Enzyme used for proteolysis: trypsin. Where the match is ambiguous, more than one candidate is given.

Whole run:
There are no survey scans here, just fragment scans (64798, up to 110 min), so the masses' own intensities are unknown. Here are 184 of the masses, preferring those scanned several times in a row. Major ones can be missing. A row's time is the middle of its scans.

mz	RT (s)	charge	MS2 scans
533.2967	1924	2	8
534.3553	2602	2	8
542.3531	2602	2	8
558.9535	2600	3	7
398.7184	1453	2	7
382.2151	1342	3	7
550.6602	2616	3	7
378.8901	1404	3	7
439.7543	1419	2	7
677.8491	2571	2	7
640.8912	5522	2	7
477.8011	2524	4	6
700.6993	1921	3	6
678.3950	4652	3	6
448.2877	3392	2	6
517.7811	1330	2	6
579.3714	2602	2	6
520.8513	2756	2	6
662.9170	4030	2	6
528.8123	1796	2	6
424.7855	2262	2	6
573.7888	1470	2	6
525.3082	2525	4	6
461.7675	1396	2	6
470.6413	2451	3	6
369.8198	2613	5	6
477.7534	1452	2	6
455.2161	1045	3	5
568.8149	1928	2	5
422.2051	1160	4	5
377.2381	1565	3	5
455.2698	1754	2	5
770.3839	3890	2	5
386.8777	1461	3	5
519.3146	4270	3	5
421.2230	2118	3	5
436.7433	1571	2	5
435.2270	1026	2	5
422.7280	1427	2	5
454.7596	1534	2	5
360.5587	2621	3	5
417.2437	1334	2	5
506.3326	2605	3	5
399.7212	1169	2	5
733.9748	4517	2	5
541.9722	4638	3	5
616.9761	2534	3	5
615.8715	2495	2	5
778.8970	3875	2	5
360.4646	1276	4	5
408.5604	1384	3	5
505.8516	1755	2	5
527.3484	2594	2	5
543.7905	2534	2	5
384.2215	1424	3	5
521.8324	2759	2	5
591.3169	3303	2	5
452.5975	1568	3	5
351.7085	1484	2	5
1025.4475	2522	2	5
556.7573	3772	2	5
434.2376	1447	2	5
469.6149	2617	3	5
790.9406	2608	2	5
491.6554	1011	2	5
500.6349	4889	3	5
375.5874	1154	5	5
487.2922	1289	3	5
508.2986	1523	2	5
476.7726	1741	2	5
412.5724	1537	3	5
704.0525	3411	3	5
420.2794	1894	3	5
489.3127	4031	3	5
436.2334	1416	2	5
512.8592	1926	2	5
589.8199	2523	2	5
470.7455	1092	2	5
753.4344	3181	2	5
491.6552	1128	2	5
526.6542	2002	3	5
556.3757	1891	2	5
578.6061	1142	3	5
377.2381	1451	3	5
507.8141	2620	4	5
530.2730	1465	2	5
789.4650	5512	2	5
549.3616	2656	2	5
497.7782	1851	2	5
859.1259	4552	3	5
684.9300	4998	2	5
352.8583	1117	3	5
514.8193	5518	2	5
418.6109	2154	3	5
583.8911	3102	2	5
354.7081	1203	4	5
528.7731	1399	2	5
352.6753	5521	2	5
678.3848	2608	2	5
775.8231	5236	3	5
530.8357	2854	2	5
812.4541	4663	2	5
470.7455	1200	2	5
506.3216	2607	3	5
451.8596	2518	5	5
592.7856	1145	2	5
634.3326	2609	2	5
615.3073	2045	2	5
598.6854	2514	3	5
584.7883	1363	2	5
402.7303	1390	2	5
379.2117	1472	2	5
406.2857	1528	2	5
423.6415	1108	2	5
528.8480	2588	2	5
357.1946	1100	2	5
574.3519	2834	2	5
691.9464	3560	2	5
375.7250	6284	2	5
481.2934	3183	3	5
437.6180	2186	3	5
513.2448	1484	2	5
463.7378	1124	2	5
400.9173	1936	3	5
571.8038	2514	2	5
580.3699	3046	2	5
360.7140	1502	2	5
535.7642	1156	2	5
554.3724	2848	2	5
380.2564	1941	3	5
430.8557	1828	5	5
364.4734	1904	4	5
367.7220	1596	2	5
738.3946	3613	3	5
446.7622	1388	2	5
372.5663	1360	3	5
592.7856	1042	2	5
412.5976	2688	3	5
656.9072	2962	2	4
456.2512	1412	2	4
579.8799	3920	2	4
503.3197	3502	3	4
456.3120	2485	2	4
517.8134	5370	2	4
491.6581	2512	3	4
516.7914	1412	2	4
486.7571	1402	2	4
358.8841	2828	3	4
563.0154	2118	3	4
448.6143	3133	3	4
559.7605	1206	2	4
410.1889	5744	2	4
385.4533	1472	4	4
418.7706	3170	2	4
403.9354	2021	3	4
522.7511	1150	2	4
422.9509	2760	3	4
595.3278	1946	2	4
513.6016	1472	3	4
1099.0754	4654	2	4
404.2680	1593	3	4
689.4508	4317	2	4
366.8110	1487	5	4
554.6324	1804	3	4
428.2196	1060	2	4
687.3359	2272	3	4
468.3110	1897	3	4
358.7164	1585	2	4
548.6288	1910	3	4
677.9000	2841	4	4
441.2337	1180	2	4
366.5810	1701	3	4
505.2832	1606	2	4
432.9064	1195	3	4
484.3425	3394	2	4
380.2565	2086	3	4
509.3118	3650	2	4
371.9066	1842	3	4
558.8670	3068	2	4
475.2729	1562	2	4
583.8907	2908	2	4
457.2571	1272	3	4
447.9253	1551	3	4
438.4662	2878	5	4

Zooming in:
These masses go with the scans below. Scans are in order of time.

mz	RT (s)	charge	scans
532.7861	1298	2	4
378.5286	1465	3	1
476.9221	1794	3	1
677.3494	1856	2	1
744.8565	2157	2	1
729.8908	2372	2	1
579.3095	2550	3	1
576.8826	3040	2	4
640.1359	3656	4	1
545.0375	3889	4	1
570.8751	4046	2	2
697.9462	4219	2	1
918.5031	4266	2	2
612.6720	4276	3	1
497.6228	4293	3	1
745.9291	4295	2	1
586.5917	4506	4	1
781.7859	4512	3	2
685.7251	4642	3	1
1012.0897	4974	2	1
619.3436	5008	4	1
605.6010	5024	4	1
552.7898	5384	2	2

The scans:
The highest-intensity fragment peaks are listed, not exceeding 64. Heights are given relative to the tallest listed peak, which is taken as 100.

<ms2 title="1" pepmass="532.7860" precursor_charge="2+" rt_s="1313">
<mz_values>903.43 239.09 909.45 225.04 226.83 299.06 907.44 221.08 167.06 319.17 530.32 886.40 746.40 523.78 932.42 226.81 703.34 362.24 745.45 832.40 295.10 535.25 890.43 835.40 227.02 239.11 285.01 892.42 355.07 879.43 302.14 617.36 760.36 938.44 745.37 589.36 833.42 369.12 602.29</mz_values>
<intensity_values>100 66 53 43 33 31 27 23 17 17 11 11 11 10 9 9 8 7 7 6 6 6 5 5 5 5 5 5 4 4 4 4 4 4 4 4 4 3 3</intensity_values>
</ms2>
What each peak is: 302.14 = y3-NH3 | 319.17 = y3 | 362.24 = b1 | 523.78 = precursor-H2O^2+ | 530.32 = b3 | 535.25 = y5 | 589.36 = a4 | 617.36 = b4 | 703.34 = y7 | 746.40 = b5
Leading candidate: (+304.21)-GPASESGR
Reliability: 0.90

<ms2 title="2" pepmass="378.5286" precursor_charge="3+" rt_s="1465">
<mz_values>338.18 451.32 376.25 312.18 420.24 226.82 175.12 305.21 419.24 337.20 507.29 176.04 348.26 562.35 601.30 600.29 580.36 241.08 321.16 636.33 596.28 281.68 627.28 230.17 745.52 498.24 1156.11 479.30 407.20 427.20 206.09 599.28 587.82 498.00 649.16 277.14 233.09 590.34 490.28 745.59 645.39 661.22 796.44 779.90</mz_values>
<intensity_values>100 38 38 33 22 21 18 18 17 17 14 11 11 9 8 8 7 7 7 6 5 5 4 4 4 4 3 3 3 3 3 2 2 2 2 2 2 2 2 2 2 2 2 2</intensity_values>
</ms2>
What each peak is: 175.12 = y1 | 305.21 = cleaved tag | 312.18 = y2 | 348.26 = a1 | 376.25 = b1 | 427.20 = y3 | 479.30 = a2 | 498.24 = y4 | 507.29 = b2 | 627.28 = y5 | 636.33 = b3
Leading candidate: (+304.21)-AMEAN(+0.98)HR
Reliability: 0.99

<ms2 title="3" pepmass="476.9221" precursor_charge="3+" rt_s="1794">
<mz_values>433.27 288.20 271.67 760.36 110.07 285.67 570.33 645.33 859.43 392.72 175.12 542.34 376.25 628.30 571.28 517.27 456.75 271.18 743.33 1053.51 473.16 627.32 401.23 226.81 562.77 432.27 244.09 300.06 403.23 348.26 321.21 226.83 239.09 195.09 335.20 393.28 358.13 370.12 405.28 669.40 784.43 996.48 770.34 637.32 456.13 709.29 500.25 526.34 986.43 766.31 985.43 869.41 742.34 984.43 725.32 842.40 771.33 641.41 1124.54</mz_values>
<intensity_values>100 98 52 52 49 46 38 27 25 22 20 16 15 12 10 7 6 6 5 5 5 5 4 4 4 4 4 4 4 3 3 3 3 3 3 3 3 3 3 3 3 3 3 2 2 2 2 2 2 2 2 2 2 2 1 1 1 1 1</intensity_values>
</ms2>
What each peak is: 110.07 = imm H | 175.12 = y1 | 195.09 = internal GH | 244.09 = internal DQ | 271.18 = y2-NH3 | 285.67 = b3^2+ | 288.20 = y2 | 335.20 = b4^2+ | 348.26 = a1 | 358.13 = internal DQN | 376.25 = b1 | 392.72 = b5^2+ | 403.23 = y3 | 405.28 = a2 | 433.27 = b2 | 456.75 = b6^2+ | 473.16 = internal DQND | 500.25 = y4-NH3 | 517.27 = y4 | 542.34 = a3 | 562.77 = b8-NH3^2+ | 570.33 = b3 | 571.28 = b8^2+ | 627.32 = y5-H2O | 628.30 = y5-NH3 | 641.41 = a4 | 645.33 = y5 | 669.40 = b4 | 742.34 = y6-H2O | 743.33 = y6-NH3 | 760.36 = y6 | 784.43 = b5 | 842.40 = y7-NH3 | 859.43 = y7 | 996.48 = y8 | 1053.51 = y9
Leading candidate: (+304.21)-AGHVDQNDIR
Reliability: 0.99

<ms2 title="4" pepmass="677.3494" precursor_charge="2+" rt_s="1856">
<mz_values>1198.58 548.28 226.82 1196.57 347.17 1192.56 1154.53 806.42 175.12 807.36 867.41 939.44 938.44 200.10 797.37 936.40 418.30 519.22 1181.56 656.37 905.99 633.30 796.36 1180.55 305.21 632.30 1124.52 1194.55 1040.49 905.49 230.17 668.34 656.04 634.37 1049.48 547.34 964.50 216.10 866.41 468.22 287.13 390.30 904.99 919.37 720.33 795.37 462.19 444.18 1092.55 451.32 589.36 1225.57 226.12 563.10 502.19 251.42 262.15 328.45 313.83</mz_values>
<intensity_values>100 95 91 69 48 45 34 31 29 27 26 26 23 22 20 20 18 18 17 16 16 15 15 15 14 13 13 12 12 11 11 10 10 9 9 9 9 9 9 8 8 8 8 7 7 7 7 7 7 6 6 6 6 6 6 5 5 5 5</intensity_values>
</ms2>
What each peak is: 175.12 = y1 | 262.15 = y2 | 287.13 = internal SAQ | 305.21 = cleaved tag | 390.30 = a1 | 418.30 = b1 | 547.34 = b2 | 548.28 = y5 | 634.37 = b3 | 668.34 = precursor-H2O^2+ | 720.33 = y7 | 806.42 = b5 | 807.36 = y8 | 919.37 = y9-NH3 | 936.40 = y9 | 964.50 = b7 | 1092.55 = b8
Leading candidate: (+304.21)-IESGDSAQSR
Reliability: 0.99

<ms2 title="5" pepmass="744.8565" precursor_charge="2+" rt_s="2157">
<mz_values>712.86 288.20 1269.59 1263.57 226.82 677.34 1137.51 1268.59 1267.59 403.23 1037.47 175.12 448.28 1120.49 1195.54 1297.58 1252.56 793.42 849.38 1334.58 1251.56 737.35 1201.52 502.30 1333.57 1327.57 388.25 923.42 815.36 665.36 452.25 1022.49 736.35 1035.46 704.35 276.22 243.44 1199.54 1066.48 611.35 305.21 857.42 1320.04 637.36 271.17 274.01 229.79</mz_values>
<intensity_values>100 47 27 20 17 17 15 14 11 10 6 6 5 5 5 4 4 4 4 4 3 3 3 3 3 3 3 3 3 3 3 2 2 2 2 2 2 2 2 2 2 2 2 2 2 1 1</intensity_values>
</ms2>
What each peak is: 175.12 = y1 | 271.17 = y2-NH3 | 288.20 = y2 | 305.21 = cleaved tag | 403.23 = y3 | 452.25 = b1 | 502.30 = b2-CH4SO | 665.36 = b3-CH4SO | 712.86 = precursor-CH4SO^2+ | 736.35 = precursor-NH3^2+ | 793.42 = b4-CH4SO | 857.42 = b4 | 923.42 = y7 | 1022.49 = b6-CH4SO | 1037.47 = y8 | 1137.51 = b7-CH4SO | 1201.52 = b7 | 1297.58 = b8-NH3
Leading candidate: (+304.21)-M(+15.99)NYQNDDLR
Reliability: 0.99

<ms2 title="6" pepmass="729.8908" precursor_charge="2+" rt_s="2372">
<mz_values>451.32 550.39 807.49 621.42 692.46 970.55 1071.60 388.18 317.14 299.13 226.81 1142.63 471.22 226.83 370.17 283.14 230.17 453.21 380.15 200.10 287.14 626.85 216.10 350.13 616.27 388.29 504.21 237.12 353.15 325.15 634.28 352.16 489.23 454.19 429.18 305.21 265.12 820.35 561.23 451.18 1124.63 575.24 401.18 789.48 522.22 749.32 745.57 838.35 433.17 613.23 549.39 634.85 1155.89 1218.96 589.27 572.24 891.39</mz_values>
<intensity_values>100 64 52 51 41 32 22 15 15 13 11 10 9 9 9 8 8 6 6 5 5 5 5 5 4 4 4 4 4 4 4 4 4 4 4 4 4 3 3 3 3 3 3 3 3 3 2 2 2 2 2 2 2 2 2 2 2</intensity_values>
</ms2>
What each peak is: 200.10 = internal QA | 216.10 = internal SQ | 237.12 = internal TY-CO | 265.12 = internal TY | 287.14 = internal SQA | 299.13 = b3-H2O | 305.21 = cleaved tag | 317.14 = b3 | 350.13 = internal YDA | 370.17 = b4-H2O | 380.15 = internal TYD | 388.18 = b4 | 451.18 = internal ATYD | 451.32 = y1 | 471.22 = b5-H2O | 489.23 = b5 | 550.39 = y2 | 621.42 = y3 | 626.85 = y9-H2O^2+ | 634.28 = b6-H2O | 692.46 = y4 | 789.48 = y5-H2O | 807.49 = y5 | 820.35 = b8-H2O | 838.35 = b8 | 891.39 = b9-H2O | 970.55 = y6 | 1071.60 = y7 | 1124.63 = y8-H2O | 1142.63 = y8
Leading candidate: TSQATYDAAVK(+304.21)
Reliability: 0.99

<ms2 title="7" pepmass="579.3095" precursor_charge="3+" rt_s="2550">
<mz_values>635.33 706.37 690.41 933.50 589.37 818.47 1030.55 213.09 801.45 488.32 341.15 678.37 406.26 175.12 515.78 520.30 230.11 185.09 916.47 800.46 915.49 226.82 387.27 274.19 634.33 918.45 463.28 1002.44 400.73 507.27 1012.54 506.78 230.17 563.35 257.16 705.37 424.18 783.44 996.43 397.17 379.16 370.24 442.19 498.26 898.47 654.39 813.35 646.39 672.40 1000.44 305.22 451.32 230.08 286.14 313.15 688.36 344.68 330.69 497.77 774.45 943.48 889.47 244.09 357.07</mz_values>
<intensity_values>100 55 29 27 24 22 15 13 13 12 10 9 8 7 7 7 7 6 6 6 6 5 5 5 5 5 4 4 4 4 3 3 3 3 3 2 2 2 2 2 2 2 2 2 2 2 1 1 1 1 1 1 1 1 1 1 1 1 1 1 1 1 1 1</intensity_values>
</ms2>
What each peak is: 175.12 = y1 | 185.09 = internal PD-CO | 213.09 = internal PD | 230.08 = internal GGD | 230.11 = internal QT | 244.09 = internal DQ | 257.16 = y2-NH3 | 274.19 = y2 | 305.22 = cleaved tag | 341.15 = internal PDQ | 370.24 = y3-NH3 | 387.27 = y3 | 400.73 = y7-H2O^2+ | 406.26 = b1 | 442.19 = internal PDQT | 463.28 = b2 | 488.32 = y4 | 506.78 = y9-H2O^2+ | 507.27 = y9-NH3^2+ | 515.78 = y9^2+ | 520.30 = b3 | 589.37 = y5 | 635.33 = b4 | 672.40 = y6-H2O | 678.37 = a5 | 688.36 = b5-H2O | 690.41 = y6 | 706.37 = b5 | 800.46 = y7-H2O | 801.45 = y7-NH3 | 818.47 = y7 | 915.49 = y8-H2O | 916.47 = y8-NH3 | 918.45 = b7 | 933.50 = y8 | 1012.54 = y9-H2O | 1030.55 = y9
Leading candidate: (+304.21)-TGGDAPDQTTTIVR
Reliability: 0.99

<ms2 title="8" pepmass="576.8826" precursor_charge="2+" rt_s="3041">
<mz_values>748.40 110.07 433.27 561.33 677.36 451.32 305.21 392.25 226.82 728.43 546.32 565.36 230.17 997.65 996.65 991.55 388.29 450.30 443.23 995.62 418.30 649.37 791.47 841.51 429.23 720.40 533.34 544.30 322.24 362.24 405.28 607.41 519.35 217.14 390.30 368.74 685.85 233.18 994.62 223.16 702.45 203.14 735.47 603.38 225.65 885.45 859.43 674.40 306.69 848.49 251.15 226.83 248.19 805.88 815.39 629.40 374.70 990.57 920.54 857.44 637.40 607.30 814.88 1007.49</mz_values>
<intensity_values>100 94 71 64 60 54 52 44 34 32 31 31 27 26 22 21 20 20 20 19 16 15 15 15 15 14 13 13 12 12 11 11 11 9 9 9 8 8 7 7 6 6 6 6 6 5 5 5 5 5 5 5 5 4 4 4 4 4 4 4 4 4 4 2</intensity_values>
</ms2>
What each peak is: no ion series assigned
Leading candidate: none found
A peptide near this m/z would explain some peaks: (+304.21)-SPGMAHLYNK(+304.21)/3 at m/z 575.99, with 451.32 = y1 | 546.32 = b3 | 565.36 = y2 | 677.36 = b4 | 728.43 = y3 | 748.40 = b5 | 841.51 = y4 | 885.45 = b6

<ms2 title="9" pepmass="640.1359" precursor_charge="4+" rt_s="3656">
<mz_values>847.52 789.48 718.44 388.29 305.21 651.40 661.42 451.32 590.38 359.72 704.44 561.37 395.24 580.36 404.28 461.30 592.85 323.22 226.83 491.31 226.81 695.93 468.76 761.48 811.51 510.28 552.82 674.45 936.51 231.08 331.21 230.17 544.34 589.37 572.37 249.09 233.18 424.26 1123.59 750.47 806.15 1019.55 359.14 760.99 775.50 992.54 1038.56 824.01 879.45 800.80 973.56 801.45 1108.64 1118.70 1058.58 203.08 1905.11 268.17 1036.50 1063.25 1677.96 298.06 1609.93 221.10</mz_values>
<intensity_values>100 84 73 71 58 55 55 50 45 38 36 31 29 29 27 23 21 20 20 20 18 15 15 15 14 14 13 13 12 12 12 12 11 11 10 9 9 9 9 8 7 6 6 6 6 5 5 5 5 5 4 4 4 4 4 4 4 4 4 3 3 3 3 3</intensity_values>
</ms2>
What each peak is: 221.10 = internal M(+15.99)T-CO | 231.08 = internal M(+15.99)T-H2O | 249.09 = internal M(+15.99)T | 268.17 = internal PVA | 305.21 = cleaved tag | 404.28 = b1 | 424.26 = y5^2+ | 451.32 = y1 | 491.31 = b2 | 561.37 = internal QK(+304.21) | 572.37 = b3-H2O | 580.36 = y2 | 590.38 = b3 | 651.40 = y3 | 661.42 = b4 | 674.45 = internal LQK(+304.21) | 695.93 = y7-NH3^2+ | 704.44 = y7^2+ | 718.44 = b5 | 750.47 = y4 | 760.99 = y8^2+ | 761.48 = a6 | 775.50 = internal TLQK(+304.21) | 789.48 = b6 | 811.51 = y9^2+ | 847.52 = y5 | 936.51 = b7 | 973.56 = b8-CH4SO | 1019.55 = b8-H2O
Leading candidate: (+304.21)-VSVAGAM(+15.99)TLQK(+304.21)PVAEK(+304.21)
Reliability: 0.99

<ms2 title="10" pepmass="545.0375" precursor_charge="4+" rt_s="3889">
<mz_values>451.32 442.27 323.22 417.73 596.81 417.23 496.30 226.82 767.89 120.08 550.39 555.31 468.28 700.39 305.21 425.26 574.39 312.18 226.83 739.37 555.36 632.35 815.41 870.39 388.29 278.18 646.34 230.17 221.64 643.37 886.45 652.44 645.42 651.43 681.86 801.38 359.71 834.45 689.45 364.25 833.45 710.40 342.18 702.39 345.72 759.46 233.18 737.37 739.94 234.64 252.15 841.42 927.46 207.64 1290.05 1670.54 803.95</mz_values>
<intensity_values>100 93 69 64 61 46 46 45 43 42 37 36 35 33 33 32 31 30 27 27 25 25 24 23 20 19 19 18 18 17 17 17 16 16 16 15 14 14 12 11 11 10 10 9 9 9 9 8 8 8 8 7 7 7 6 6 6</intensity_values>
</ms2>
What each peak is: no ion series assigned
Leading candidate: unidentified

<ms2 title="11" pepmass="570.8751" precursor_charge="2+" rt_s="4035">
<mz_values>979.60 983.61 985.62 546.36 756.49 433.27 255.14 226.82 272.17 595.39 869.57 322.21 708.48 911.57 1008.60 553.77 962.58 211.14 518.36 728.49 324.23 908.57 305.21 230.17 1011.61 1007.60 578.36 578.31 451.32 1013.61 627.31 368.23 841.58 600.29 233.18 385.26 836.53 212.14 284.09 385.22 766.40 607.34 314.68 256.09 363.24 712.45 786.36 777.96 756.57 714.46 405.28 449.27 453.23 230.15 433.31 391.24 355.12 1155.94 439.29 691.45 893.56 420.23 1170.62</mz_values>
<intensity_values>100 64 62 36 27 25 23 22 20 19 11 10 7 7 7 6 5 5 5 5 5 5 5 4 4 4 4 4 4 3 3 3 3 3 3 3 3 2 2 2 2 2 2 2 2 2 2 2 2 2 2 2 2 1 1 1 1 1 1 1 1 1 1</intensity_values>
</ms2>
What each peak is: 255.14 = y2-NH3 | 272.17 = y2 | 305.21 = cleaved tag | 324.23 = internal IPL | 368.23 = y3-NH3 | 385.26 = y3 | 405.28 = a1 | 433.27 = b1 | 518.36 = a2 | 546.36 = b2 | 578.36 = y5-NH3 | 595.39 = y5 | 691.45 = y6-NH3 | 708.48 = y6 | 728.49 = a4 | 756.49 = b4 | 841.58 = a5 | 869.57 = b5
Leading candidate: (+304.21)-QIPLIPR
Reliability: 0.85

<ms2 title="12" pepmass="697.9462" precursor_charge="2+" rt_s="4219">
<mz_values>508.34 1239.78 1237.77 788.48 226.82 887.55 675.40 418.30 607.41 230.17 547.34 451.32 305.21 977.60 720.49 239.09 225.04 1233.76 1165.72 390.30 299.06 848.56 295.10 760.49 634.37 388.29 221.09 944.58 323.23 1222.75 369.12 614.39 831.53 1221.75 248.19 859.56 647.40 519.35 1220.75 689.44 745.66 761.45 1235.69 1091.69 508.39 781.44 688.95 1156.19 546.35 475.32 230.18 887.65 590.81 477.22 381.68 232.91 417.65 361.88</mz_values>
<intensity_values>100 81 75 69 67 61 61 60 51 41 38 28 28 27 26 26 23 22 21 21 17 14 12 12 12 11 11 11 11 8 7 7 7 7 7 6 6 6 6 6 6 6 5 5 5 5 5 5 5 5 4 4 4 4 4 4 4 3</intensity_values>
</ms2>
What each peak is: 305.21 = cleaved tag | 390.30 = a1 | 418.30 = b1 | 451.32 = y1 | 508.34 = y2 | 519.35 = a2 | 547.34 = b2 | 607.41 = y3 | 647.40 = a3 | 675.40 = b3 | 688.95 = precursor-H2O^2+ | 689.44 = precursor-NH3^2+ | 720.49 = y4 | 760.49 = a4 | 788.48 = b4 | 831.53 = y5-NH3 | 848.56 = y5 | 887.55 = b5
Leading candidate: (+304.21)-LEQLVGK(+304.21)
Reliability: 0.99

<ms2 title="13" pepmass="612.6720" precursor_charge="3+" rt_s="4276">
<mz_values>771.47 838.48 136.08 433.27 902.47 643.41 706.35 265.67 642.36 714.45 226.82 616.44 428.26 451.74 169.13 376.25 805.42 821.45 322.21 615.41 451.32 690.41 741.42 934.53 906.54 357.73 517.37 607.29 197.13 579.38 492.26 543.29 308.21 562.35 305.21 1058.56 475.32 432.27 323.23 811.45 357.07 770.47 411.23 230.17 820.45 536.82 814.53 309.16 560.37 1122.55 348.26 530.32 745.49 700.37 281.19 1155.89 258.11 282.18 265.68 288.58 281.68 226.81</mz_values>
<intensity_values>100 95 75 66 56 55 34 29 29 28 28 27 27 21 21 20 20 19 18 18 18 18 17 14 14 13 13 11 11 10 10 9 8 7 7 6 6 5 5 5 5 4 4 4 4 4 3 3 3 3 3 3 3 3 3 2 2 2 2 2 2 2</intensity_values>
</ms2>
What each peak is: 136.08 = imm Y | 169.13 = internal PV-CO | 197.13 = internal PV | 282.18 = internal PLA | 305.21 = cleaved tag | 348.26 = a1 | 376.25 = b1 | 411.23 = internal PVVD | 428.26 = y4-CH4SO | 433.27 = b2 | 451.74 = y8^2+ | 492.26 = y4 | 530.32 = b3 | 543.29 = y5-CH4SO | 607.29 = y5 | 615.41 = a4 | 642.36 = y6-CH4SO | 643.41 = b4 | 706.35 = y6 | 714.45 = b5 | 741.42 = y7-CH4SO | 771.47 = b6 | 805.42 = y7 | 838.48 = y8-CH4SO | 902.47 = y8 | 906.54 = a7 | 934.53 = b7 | 1058.56 = y10-CH4SO | 1122.55 = y10
Leading candidate: (+304.21)-AGPLAGYPVVDM(+15.99)GIR
Reliability: 0.99

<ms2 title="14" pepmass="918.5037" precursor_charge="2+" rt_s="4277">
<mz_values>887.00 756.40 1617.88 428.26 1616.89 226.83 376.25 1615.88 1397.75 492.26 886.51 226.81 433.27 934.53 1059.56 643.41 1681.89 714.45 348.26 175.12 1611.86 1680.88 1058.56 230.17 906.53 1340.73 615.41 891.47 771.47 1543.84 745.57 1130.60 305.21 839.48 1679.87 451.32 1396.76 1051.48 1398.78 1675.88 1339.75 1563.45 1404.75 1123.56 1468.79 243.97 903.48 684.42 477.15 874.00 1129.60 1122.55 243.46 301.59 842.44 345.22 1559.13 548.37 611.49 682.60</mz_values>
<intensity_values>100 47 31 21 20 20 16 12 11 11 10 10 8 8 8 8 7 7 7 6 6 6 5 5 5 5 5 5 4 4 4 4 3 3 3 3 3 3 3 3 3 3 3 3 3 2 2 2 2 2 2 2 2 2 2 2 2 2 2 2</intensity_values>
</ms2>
The same neutral mass as scan 13, at another charge and at about the same time. Shared peaks include that scan's b1, b2, b4, b5, b6, b7, y4 and y10.
What each peak is: 175.12 = y1 | 305.21 = cleaved tag | 345.22 = y3 | 348.26 = a1 | 376.25 = b1 | 428.26 = y4-CH4SO | 433.27 = b2 | 492.26 = y4 | 615.41 = a4 | 643.41 = b4 | 714.45 = b5 | 771.47 = b6 | 886.51 = precursor-CH4SO^2+ | 906.53 = a7 | 934.53 = b7 | 1058.56 = y10-CH4SO | 1122.55 = y10 | 1123.56 = y10 isotope | 1129.60 = y11-CH4SO | 1396.76 = y14-CH4SO
Leading candidate: (+304.21)-AGPLAGYPVVDM(+15.99)GIR
Reliability: 0.99

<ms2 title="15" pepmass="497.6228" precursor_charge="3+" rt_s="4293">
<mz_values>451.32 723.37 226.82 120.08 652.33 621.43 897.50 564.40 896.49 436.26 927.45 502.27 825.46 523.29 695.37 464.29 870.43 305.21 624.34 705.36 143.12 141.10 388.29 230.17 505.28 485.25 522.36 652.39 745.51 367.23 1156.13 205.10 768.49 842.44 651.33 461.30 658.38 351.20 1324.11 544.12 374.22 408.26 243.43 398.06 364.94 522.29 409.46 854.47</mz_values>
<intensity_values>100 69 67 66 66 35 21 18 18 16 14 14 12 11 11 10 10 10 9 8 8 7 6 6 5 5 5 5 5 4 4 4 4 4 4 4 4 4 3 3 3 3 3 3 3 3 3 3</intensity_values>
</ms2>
What each peak is: 120.08 = imm F | 205.10 = internal FG | 305.21 = cleaved tag | 408.26 = a1 | 436.26 = b1 | 451.32 = y1 | 505.28 = b2-H2O | 523.29 = b2 | 564.40 = y2 | 621.43 = y3 | 624.34 = a3 | 652.33 = b3 | 695.37 = a4 | 705.36 = b4-H2O | 723.37 = b4 | 768.49 = y4 | 842.44 = a5 | 870.43 = b5 | 927.45 = b6
Leading candidate: (+304.21)-MSEAFGLK(+304.21)
Reliability: 0.99

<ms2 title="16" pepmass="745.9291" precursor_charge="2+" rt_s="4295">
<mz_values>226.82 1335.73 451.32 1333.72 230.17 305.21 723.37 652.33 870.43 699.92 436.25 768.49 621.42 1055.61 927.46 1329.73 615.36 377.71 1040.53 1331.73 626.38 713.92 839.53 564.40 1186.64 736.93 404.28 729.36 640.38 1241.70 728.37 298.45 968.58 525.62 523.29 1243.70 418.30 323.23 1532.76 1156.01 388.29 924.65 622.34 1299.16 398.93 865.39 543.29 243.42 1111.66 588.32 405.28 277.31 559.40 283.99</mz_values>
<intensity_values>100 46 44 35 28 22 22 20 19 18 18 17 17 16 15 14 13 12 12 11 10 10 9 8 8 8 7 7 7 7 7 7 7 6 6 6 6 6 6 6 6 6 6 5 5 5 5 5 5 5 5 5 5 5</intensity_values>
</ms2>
Same neutral mass as scan 15, in a different charge state and at about the same time. Shared peaks include scan 15's b3, b4, b5, b6, y1, y2, y3 and y4.
What each peak is: 305.21 = cleaved tag | 436.25 = b1 | 451.32 = y1 | 523.29 = b2 | 564.40 = y2 | 621.42 = y3 | 652.33 = b3 | 723.37 = b4 | 736.93 = precursor-H2O^2+ | 768.49 = y4 | 839.53 = y5 | 870.43 = b5 | 927.46 = b6 | 968.58 = y6 | 1040.53 = b7 | 1055.61 = y7
Leading candidate: (+304.21)-MSEAFGLK(+304.21)
Reliability: 0.99

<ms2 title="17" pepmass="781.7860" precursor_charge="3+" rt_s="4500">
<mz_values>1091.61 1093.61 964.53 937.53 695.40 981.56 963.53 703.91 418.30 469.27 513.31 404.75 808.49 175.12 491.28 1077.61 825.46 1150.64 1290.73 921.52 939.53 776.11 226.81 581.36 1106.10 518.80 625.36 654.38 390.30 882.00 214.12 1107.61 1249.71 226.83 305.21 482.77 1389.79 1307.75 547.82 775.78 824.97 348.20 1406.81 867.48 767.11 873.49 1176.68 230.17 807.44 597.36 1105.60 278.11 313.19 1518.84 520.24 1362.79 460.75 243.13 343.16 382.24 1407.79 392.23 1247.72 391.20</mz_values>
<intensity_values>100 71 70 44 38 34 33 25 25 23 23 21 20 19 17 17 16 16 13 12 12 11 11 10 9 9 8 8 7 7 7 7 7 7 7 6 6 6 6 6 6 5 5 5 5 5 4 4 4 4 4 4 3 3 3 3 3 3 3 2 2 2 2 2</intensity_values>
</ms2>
What each peak is: 175.12 = y1 | 214.12 = internal VN | 243.13 = internal LE | 278.11 = internal YN | 305.21 = cleaved tag | 313.19 = internal VNV | 343.16 = internal EVN | 390.30 = a1 | 391.20 = internal YNL | 392.23 = y6^2+ | 418.30 = b1 | 482.77 = y8-NH3^2+ | 491.28 = y8^2+ | 513.31 = y4 | 520.24 = internal YNLE | 547.82 = y9^2+ | 581.36 = b2 | 597.36 = y10^2+ | 654.38 = y11^2+ | 695.40 = b3 | 703.91 = y12^2+ | 775.78 = precursor-H2O^3+ | 776.11 = precursor-NH3^3+ | 808.49 = b4 | 824.97 = y14^2+ | 867.48 = y7-NH3 | 873.49 = y15-NH3^2+ | 882.00 = y15^2+ | 937.53 = b5 | 963.53 = y16^2+ | 964.53 = y8-NH3 | 981.56 = y8 | 1077.61 = y9-NH3 | 1150.64 = b7 | 1176.68 = y10-NH3 | 1249.71 = b8 | 1290.73 = y11-NH3 | 1307.75 = y11 | 1362.79 = b9 | 1389.79 = y12-NH3 | 1406.81 = y12 | 1518.84 = y13-NH3
Leading candidate: (+304.21)-IYNLEVNVIPTNRPIQR
Reliability: 0.99

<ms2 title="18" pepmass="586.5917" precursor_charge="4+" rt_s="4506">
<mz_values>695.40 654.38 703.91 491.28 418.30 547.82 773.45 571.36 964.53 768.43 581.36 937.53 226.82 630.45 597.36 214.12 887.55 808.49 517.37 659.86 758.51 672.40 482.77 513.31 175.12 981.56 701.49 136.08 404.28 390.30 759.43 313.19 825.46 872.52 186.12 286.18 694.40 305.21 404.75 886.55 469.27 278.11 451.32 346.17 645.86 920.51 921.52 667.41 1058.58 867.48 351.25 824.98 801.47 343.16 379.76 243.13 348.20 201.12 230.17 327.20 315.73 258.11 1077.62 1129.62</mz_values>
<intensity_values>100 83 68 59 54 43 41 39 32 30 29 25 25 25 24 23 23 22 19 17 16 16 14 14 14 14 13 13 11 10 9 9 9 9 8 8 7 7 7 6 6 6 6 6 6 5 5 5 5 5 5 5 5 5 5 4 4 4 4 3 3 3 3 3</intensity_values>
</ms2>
Same neutral mass as scan 17, in a different charge state and at about the same time. Recurring here: that scan's y4, y8, y8^2+, y9^2+, y10^2+, y11^2+, y12^2+ and y14^2+.
What each peak is: 136.08 = imm Y | 175.12 = y1 | 186.12 = internal VN-CO | 214.12 = internal VN | 243.13 = internal LE | 278.11 = internal YN | 305.21 = cleaved tag | 313.19 = internal VNV | 327.20 = internal NVI | 343.16 = internal EVN | 390.30 = a1 | 418.30 = b1 | 482.77 = y8-NH3^2+ | 491.28 = y8^2+ | 513.31 = y4 | 547.82 = y9^2+ | 581.36 = b2 | 597.36 = y10^2+ | 645.86 = y11-NH3^2+ | 654.38 = y11^2+ | 667.41 = a3 | 695.40 = b3 | 703.91 = y12^2+ | 759.43 = y13-H2O^2+ | 768.43 = y13^2+ | 808.49 = b4 | 824.98 = y14^2+ | 867.48 = y7-NH3 | 920.51 = b5-NH3 | 937.53 = b5 | 964.53 = y8-NH3 | 981.56 = y8 | 1077.62 = y9-NH3
Leading candidate: (+304.21)-IYNLEVNVIPTNRPIQR
Reliability: 0.99

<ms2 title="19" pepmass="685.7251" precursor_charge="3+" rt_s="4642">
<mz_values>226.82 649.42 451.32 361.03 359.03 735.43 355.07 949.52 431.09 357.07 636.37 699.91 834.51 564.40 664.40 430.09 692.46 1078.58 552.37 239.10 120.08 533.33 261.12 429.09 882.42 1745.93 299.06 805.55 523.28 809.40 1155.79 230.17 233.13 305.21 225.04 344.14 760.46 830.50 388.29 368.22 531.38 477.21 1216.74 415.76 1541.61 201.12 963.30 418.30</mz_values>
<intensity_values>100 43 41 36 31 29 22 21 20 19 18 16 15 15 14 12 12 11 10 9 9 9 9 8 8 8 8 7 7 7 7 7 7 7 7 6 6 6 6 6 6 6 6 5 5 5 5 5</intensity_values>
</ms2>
What each peak is: 305.21 = cleaved tag | 344.14 = internal VDE | 451.32 = y1 | 523.28 = b1 | 552.37 = y2 | 636.37 = b2 | 649.42 = y3 | 735.43 = b3 | 760.46 = y4-NH3 | 834.51 = b4 | 949.52 = b5 | 1078.58 = b6
Leading candidate: (+304.21)-W(+31.99)LVVDEVTQPTK(+304.21)
Reliability: 0.90

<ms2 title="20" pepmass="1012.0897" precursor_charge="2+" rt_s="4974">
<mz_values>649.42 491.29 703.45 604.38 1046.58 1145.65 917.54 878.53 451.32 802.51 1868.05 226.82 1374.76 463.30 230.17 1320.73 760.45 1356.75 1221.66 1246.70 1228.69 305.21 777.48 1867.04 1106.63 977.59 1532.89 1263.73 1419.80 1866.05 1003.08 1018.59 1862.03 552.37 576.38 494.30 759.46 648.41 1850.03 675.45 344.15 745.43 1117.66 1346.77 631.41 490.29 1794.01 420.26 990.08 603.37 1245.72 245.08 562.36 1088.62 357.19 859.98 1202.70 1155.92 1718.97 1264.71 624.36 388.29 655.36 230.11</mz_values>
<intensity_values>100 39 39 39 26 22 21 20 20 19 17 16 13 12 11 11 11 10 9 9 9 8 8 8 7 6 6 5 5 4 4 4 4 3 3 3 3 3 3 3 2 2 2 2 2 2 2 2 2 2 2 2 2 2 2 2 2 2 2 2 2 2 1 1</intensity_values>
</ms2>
Compared with scan 19, this peptide measures about 31.99 Da lighter. The peaks in common include that scan's y1, y2 and y3. Moved by the same mass: that scan's b1 to 491.29, b2 to 604.38, b3 to 703.45, b4 to 802.51, b5 to 917.54.
What each peak is: 230.11 = internal TQ | 245.08 = internal DE | 305.21 = cleaved tag | 344.15 = internal VDE | 451.32 = y1 | 463.30 = a1 | 491.29 = b1 | 552.37 = y2 | 576.38 = a2 | 604.38 = b2 | 631.41 = y3-H2O | 649.42 = y3 | 675.45 = a3 | 703.45 = b3 | 759.46 = y4-H2O | 760.45 = y4-NH3 | 777.48 = y4 | 802.51 = b4 | 878.53 = y5 | 917.54 = b5 | 977.59 = y6 | 1003.08 = precursor-H2O^2+ | 1018.59 = a6 | 1046.58 = b6 | 1088.62 = y7-H2O | 1106.63 = y7 | 1117.66 = a7 | 1145.65 = b7 | 1221.66 = y8 | 1228.69 = b8-H2O | 1246.70 = b8 | 1320.73 = y9 | 1346.77 = a9 | 1356.75 = b9-H2O | 1374.76 = b9 | 1419.80 = y10 | 1532.89 = y11
Leading candidate: (+304.21)-WLVVDEVTQPTK(+304.21)
Reliability: 0.99

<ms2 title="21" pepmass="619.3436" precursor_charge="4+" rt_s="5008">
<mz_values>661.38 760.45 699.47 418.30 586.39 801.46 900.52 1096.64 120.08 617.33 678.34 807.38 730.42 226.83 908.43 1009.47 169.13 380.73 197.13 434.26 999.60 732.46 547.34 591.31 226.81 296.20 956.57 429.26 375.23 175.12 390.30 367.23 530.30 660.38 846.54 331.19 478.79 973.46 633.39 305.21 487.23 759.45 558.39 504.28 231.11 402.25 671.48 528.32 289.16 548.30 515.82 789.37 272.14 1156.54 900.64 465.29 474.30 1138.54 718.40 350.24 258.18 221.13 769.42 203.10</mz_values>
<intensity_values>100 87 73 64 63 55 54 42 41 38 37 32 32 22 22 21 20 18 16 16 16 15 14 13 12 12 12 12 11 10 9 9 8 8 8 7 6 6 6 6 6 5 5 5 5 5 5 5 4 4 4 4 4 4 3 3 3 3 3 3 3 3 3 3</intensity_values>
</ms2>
What each peak is: no ion series assigned
Leading candidate: none found
A peptide near this m/z would explain some peaks: (+304.21)-ELNVPVVALSQLNR/3 at m/z 619.37, with 175.12 = y1 | 289.16 = y2 | 402.25 = y3 | 530.30 = y4 | 547.34 = b2 | 617.33 = y5 | 661.38 = b3 | 730.42 = y6 | 760.45 = b4 | 801.46 = y7 | 900.52 = y8 | 956.57 = b6 | 999.60 = y9 | 1096.64 = y10

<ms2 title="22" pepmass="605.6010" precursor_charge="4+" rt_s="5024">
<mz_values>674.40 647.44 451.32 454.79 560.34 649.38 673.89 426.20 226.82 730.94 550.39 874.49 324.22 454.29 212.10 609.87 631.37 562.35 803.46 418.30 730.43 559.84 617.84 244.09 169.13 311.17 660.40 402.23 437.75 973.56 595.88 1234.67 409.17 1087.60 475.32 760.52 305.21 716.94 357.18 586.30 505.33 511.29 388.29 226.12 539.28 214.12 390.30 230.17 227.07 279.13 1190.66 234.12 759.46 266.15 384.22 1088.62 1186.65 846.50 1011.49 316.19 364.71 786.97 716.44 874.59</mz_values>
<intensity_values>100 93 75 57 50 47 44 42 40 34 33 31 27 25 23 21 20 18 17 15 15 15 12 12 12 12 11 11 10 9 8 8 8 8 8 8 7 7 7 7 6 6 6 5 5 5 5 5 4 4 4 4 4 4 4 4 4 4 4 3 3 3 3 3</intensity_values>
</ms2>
What each peak is: 226.12 = internal PGA | 305.21 = cleaved tag | 311.17 = internal PNV | 324.22 = y3^2+ | 390.30 = a1 | 418.30 = b1 | 426.20 = internal PNVD | 451.32 = y1 | 475.32 = b2 | 539.28 = internal PNVDL | 550.39 = y2 | 562.35 = b3 | 586.30 = internal PGAVNF | 631.37 = b4-H2O | 647.44 = y3 | 649.38 = b4 | 760.52 = y4 | 803.46 = b6 | 846.50 = a7 | 874.49 = b7 | 973.56 = b8 | 1087.60 = b9 | 1234.67 = b10
Leading candidate: (+304.21)-IGSSPGAVNFPNVDLPVK(+304.21)
Reliability: 0.99

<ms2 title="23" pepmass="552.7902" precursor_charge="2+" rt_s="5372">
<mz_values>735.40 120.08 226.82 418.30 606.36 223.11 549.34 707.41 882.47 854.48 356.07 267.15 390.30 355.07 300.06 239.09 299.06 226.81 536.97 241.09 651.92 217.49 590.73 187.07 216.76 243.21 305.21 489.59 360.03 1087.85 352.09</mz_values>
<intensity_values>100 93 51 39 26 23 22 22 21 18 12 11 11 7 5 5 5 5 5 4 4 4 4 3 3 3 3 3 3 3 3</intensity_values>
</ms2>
What each peak is: 120.08 = imm F | 187.07 = internal GE | 223.11 = y2 | 305.21 = cleaved tag | 390.30 = a1 | 418.30 = b1 | 549.34 = b2 | 606.36 = b3 | 707.41 = a4 | 735.40 = b4 | 854.48 = a5 | 882.47 = b5
Leading candidate: (+304.21)-IMGEFFG
Reliability: 0.95

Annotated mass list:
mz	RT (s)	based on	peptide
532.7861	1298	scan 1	(+304.21)-GPASESGR
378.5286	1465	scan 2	(+304.21)-AMEAN(+0.98)HR
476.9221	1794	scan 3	(+304.21)-AGHVDQNDIR
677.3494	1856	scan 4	(+304.21)-IESGDSAQSR
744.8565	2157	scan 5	(+304.21)-M(+15.99)NYQNDDLR
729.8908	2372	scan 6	TSQATYDAAVK(+304.21)
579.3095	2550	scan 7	(+304.21)-TGGDAPDQTTTIVR
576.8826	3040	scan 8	not assigned
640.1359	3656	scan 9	(+304.21)-VSVAGAM(+15.99)TLQK(+304.21)PVAEK(+304.21)
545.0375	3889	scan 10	not assigned
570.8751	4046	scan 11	(+304.21)-QIPLIPR
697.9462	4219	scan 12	(+304.21)-LEQLVGK(+304.21)
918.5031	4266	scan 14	(+304.21)-AGPLAGYPVVDM(+15.99)GIR
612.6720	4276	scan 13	(+304.21)-AGPLAGYPVVDM(+15.99)GIR
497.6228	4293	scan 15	(+304.21)-MSEAFGLK(+304.21)
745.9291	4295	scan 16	(+304.21)-MSEAFGLK(+304.21)
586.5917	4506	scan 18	(+304.21)-IYNLEVNVIPTNRPIQR
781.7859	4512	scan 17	(+304.21)-IYNLEVNVIPTNRPIQR
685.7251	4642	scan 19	(+304.21)-W(+31.99)LVVDEVTQPTK(+304.21)
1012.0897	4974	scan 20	(+304.21)-WLVVDEVTQPTK(+304.21)
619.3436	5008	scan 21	not assigned
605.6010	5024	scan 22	(+304.21)-IGSSPGAVNFPNVDLPVK(+304.21)
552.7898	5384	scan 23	(+304.21)-IMGEFFG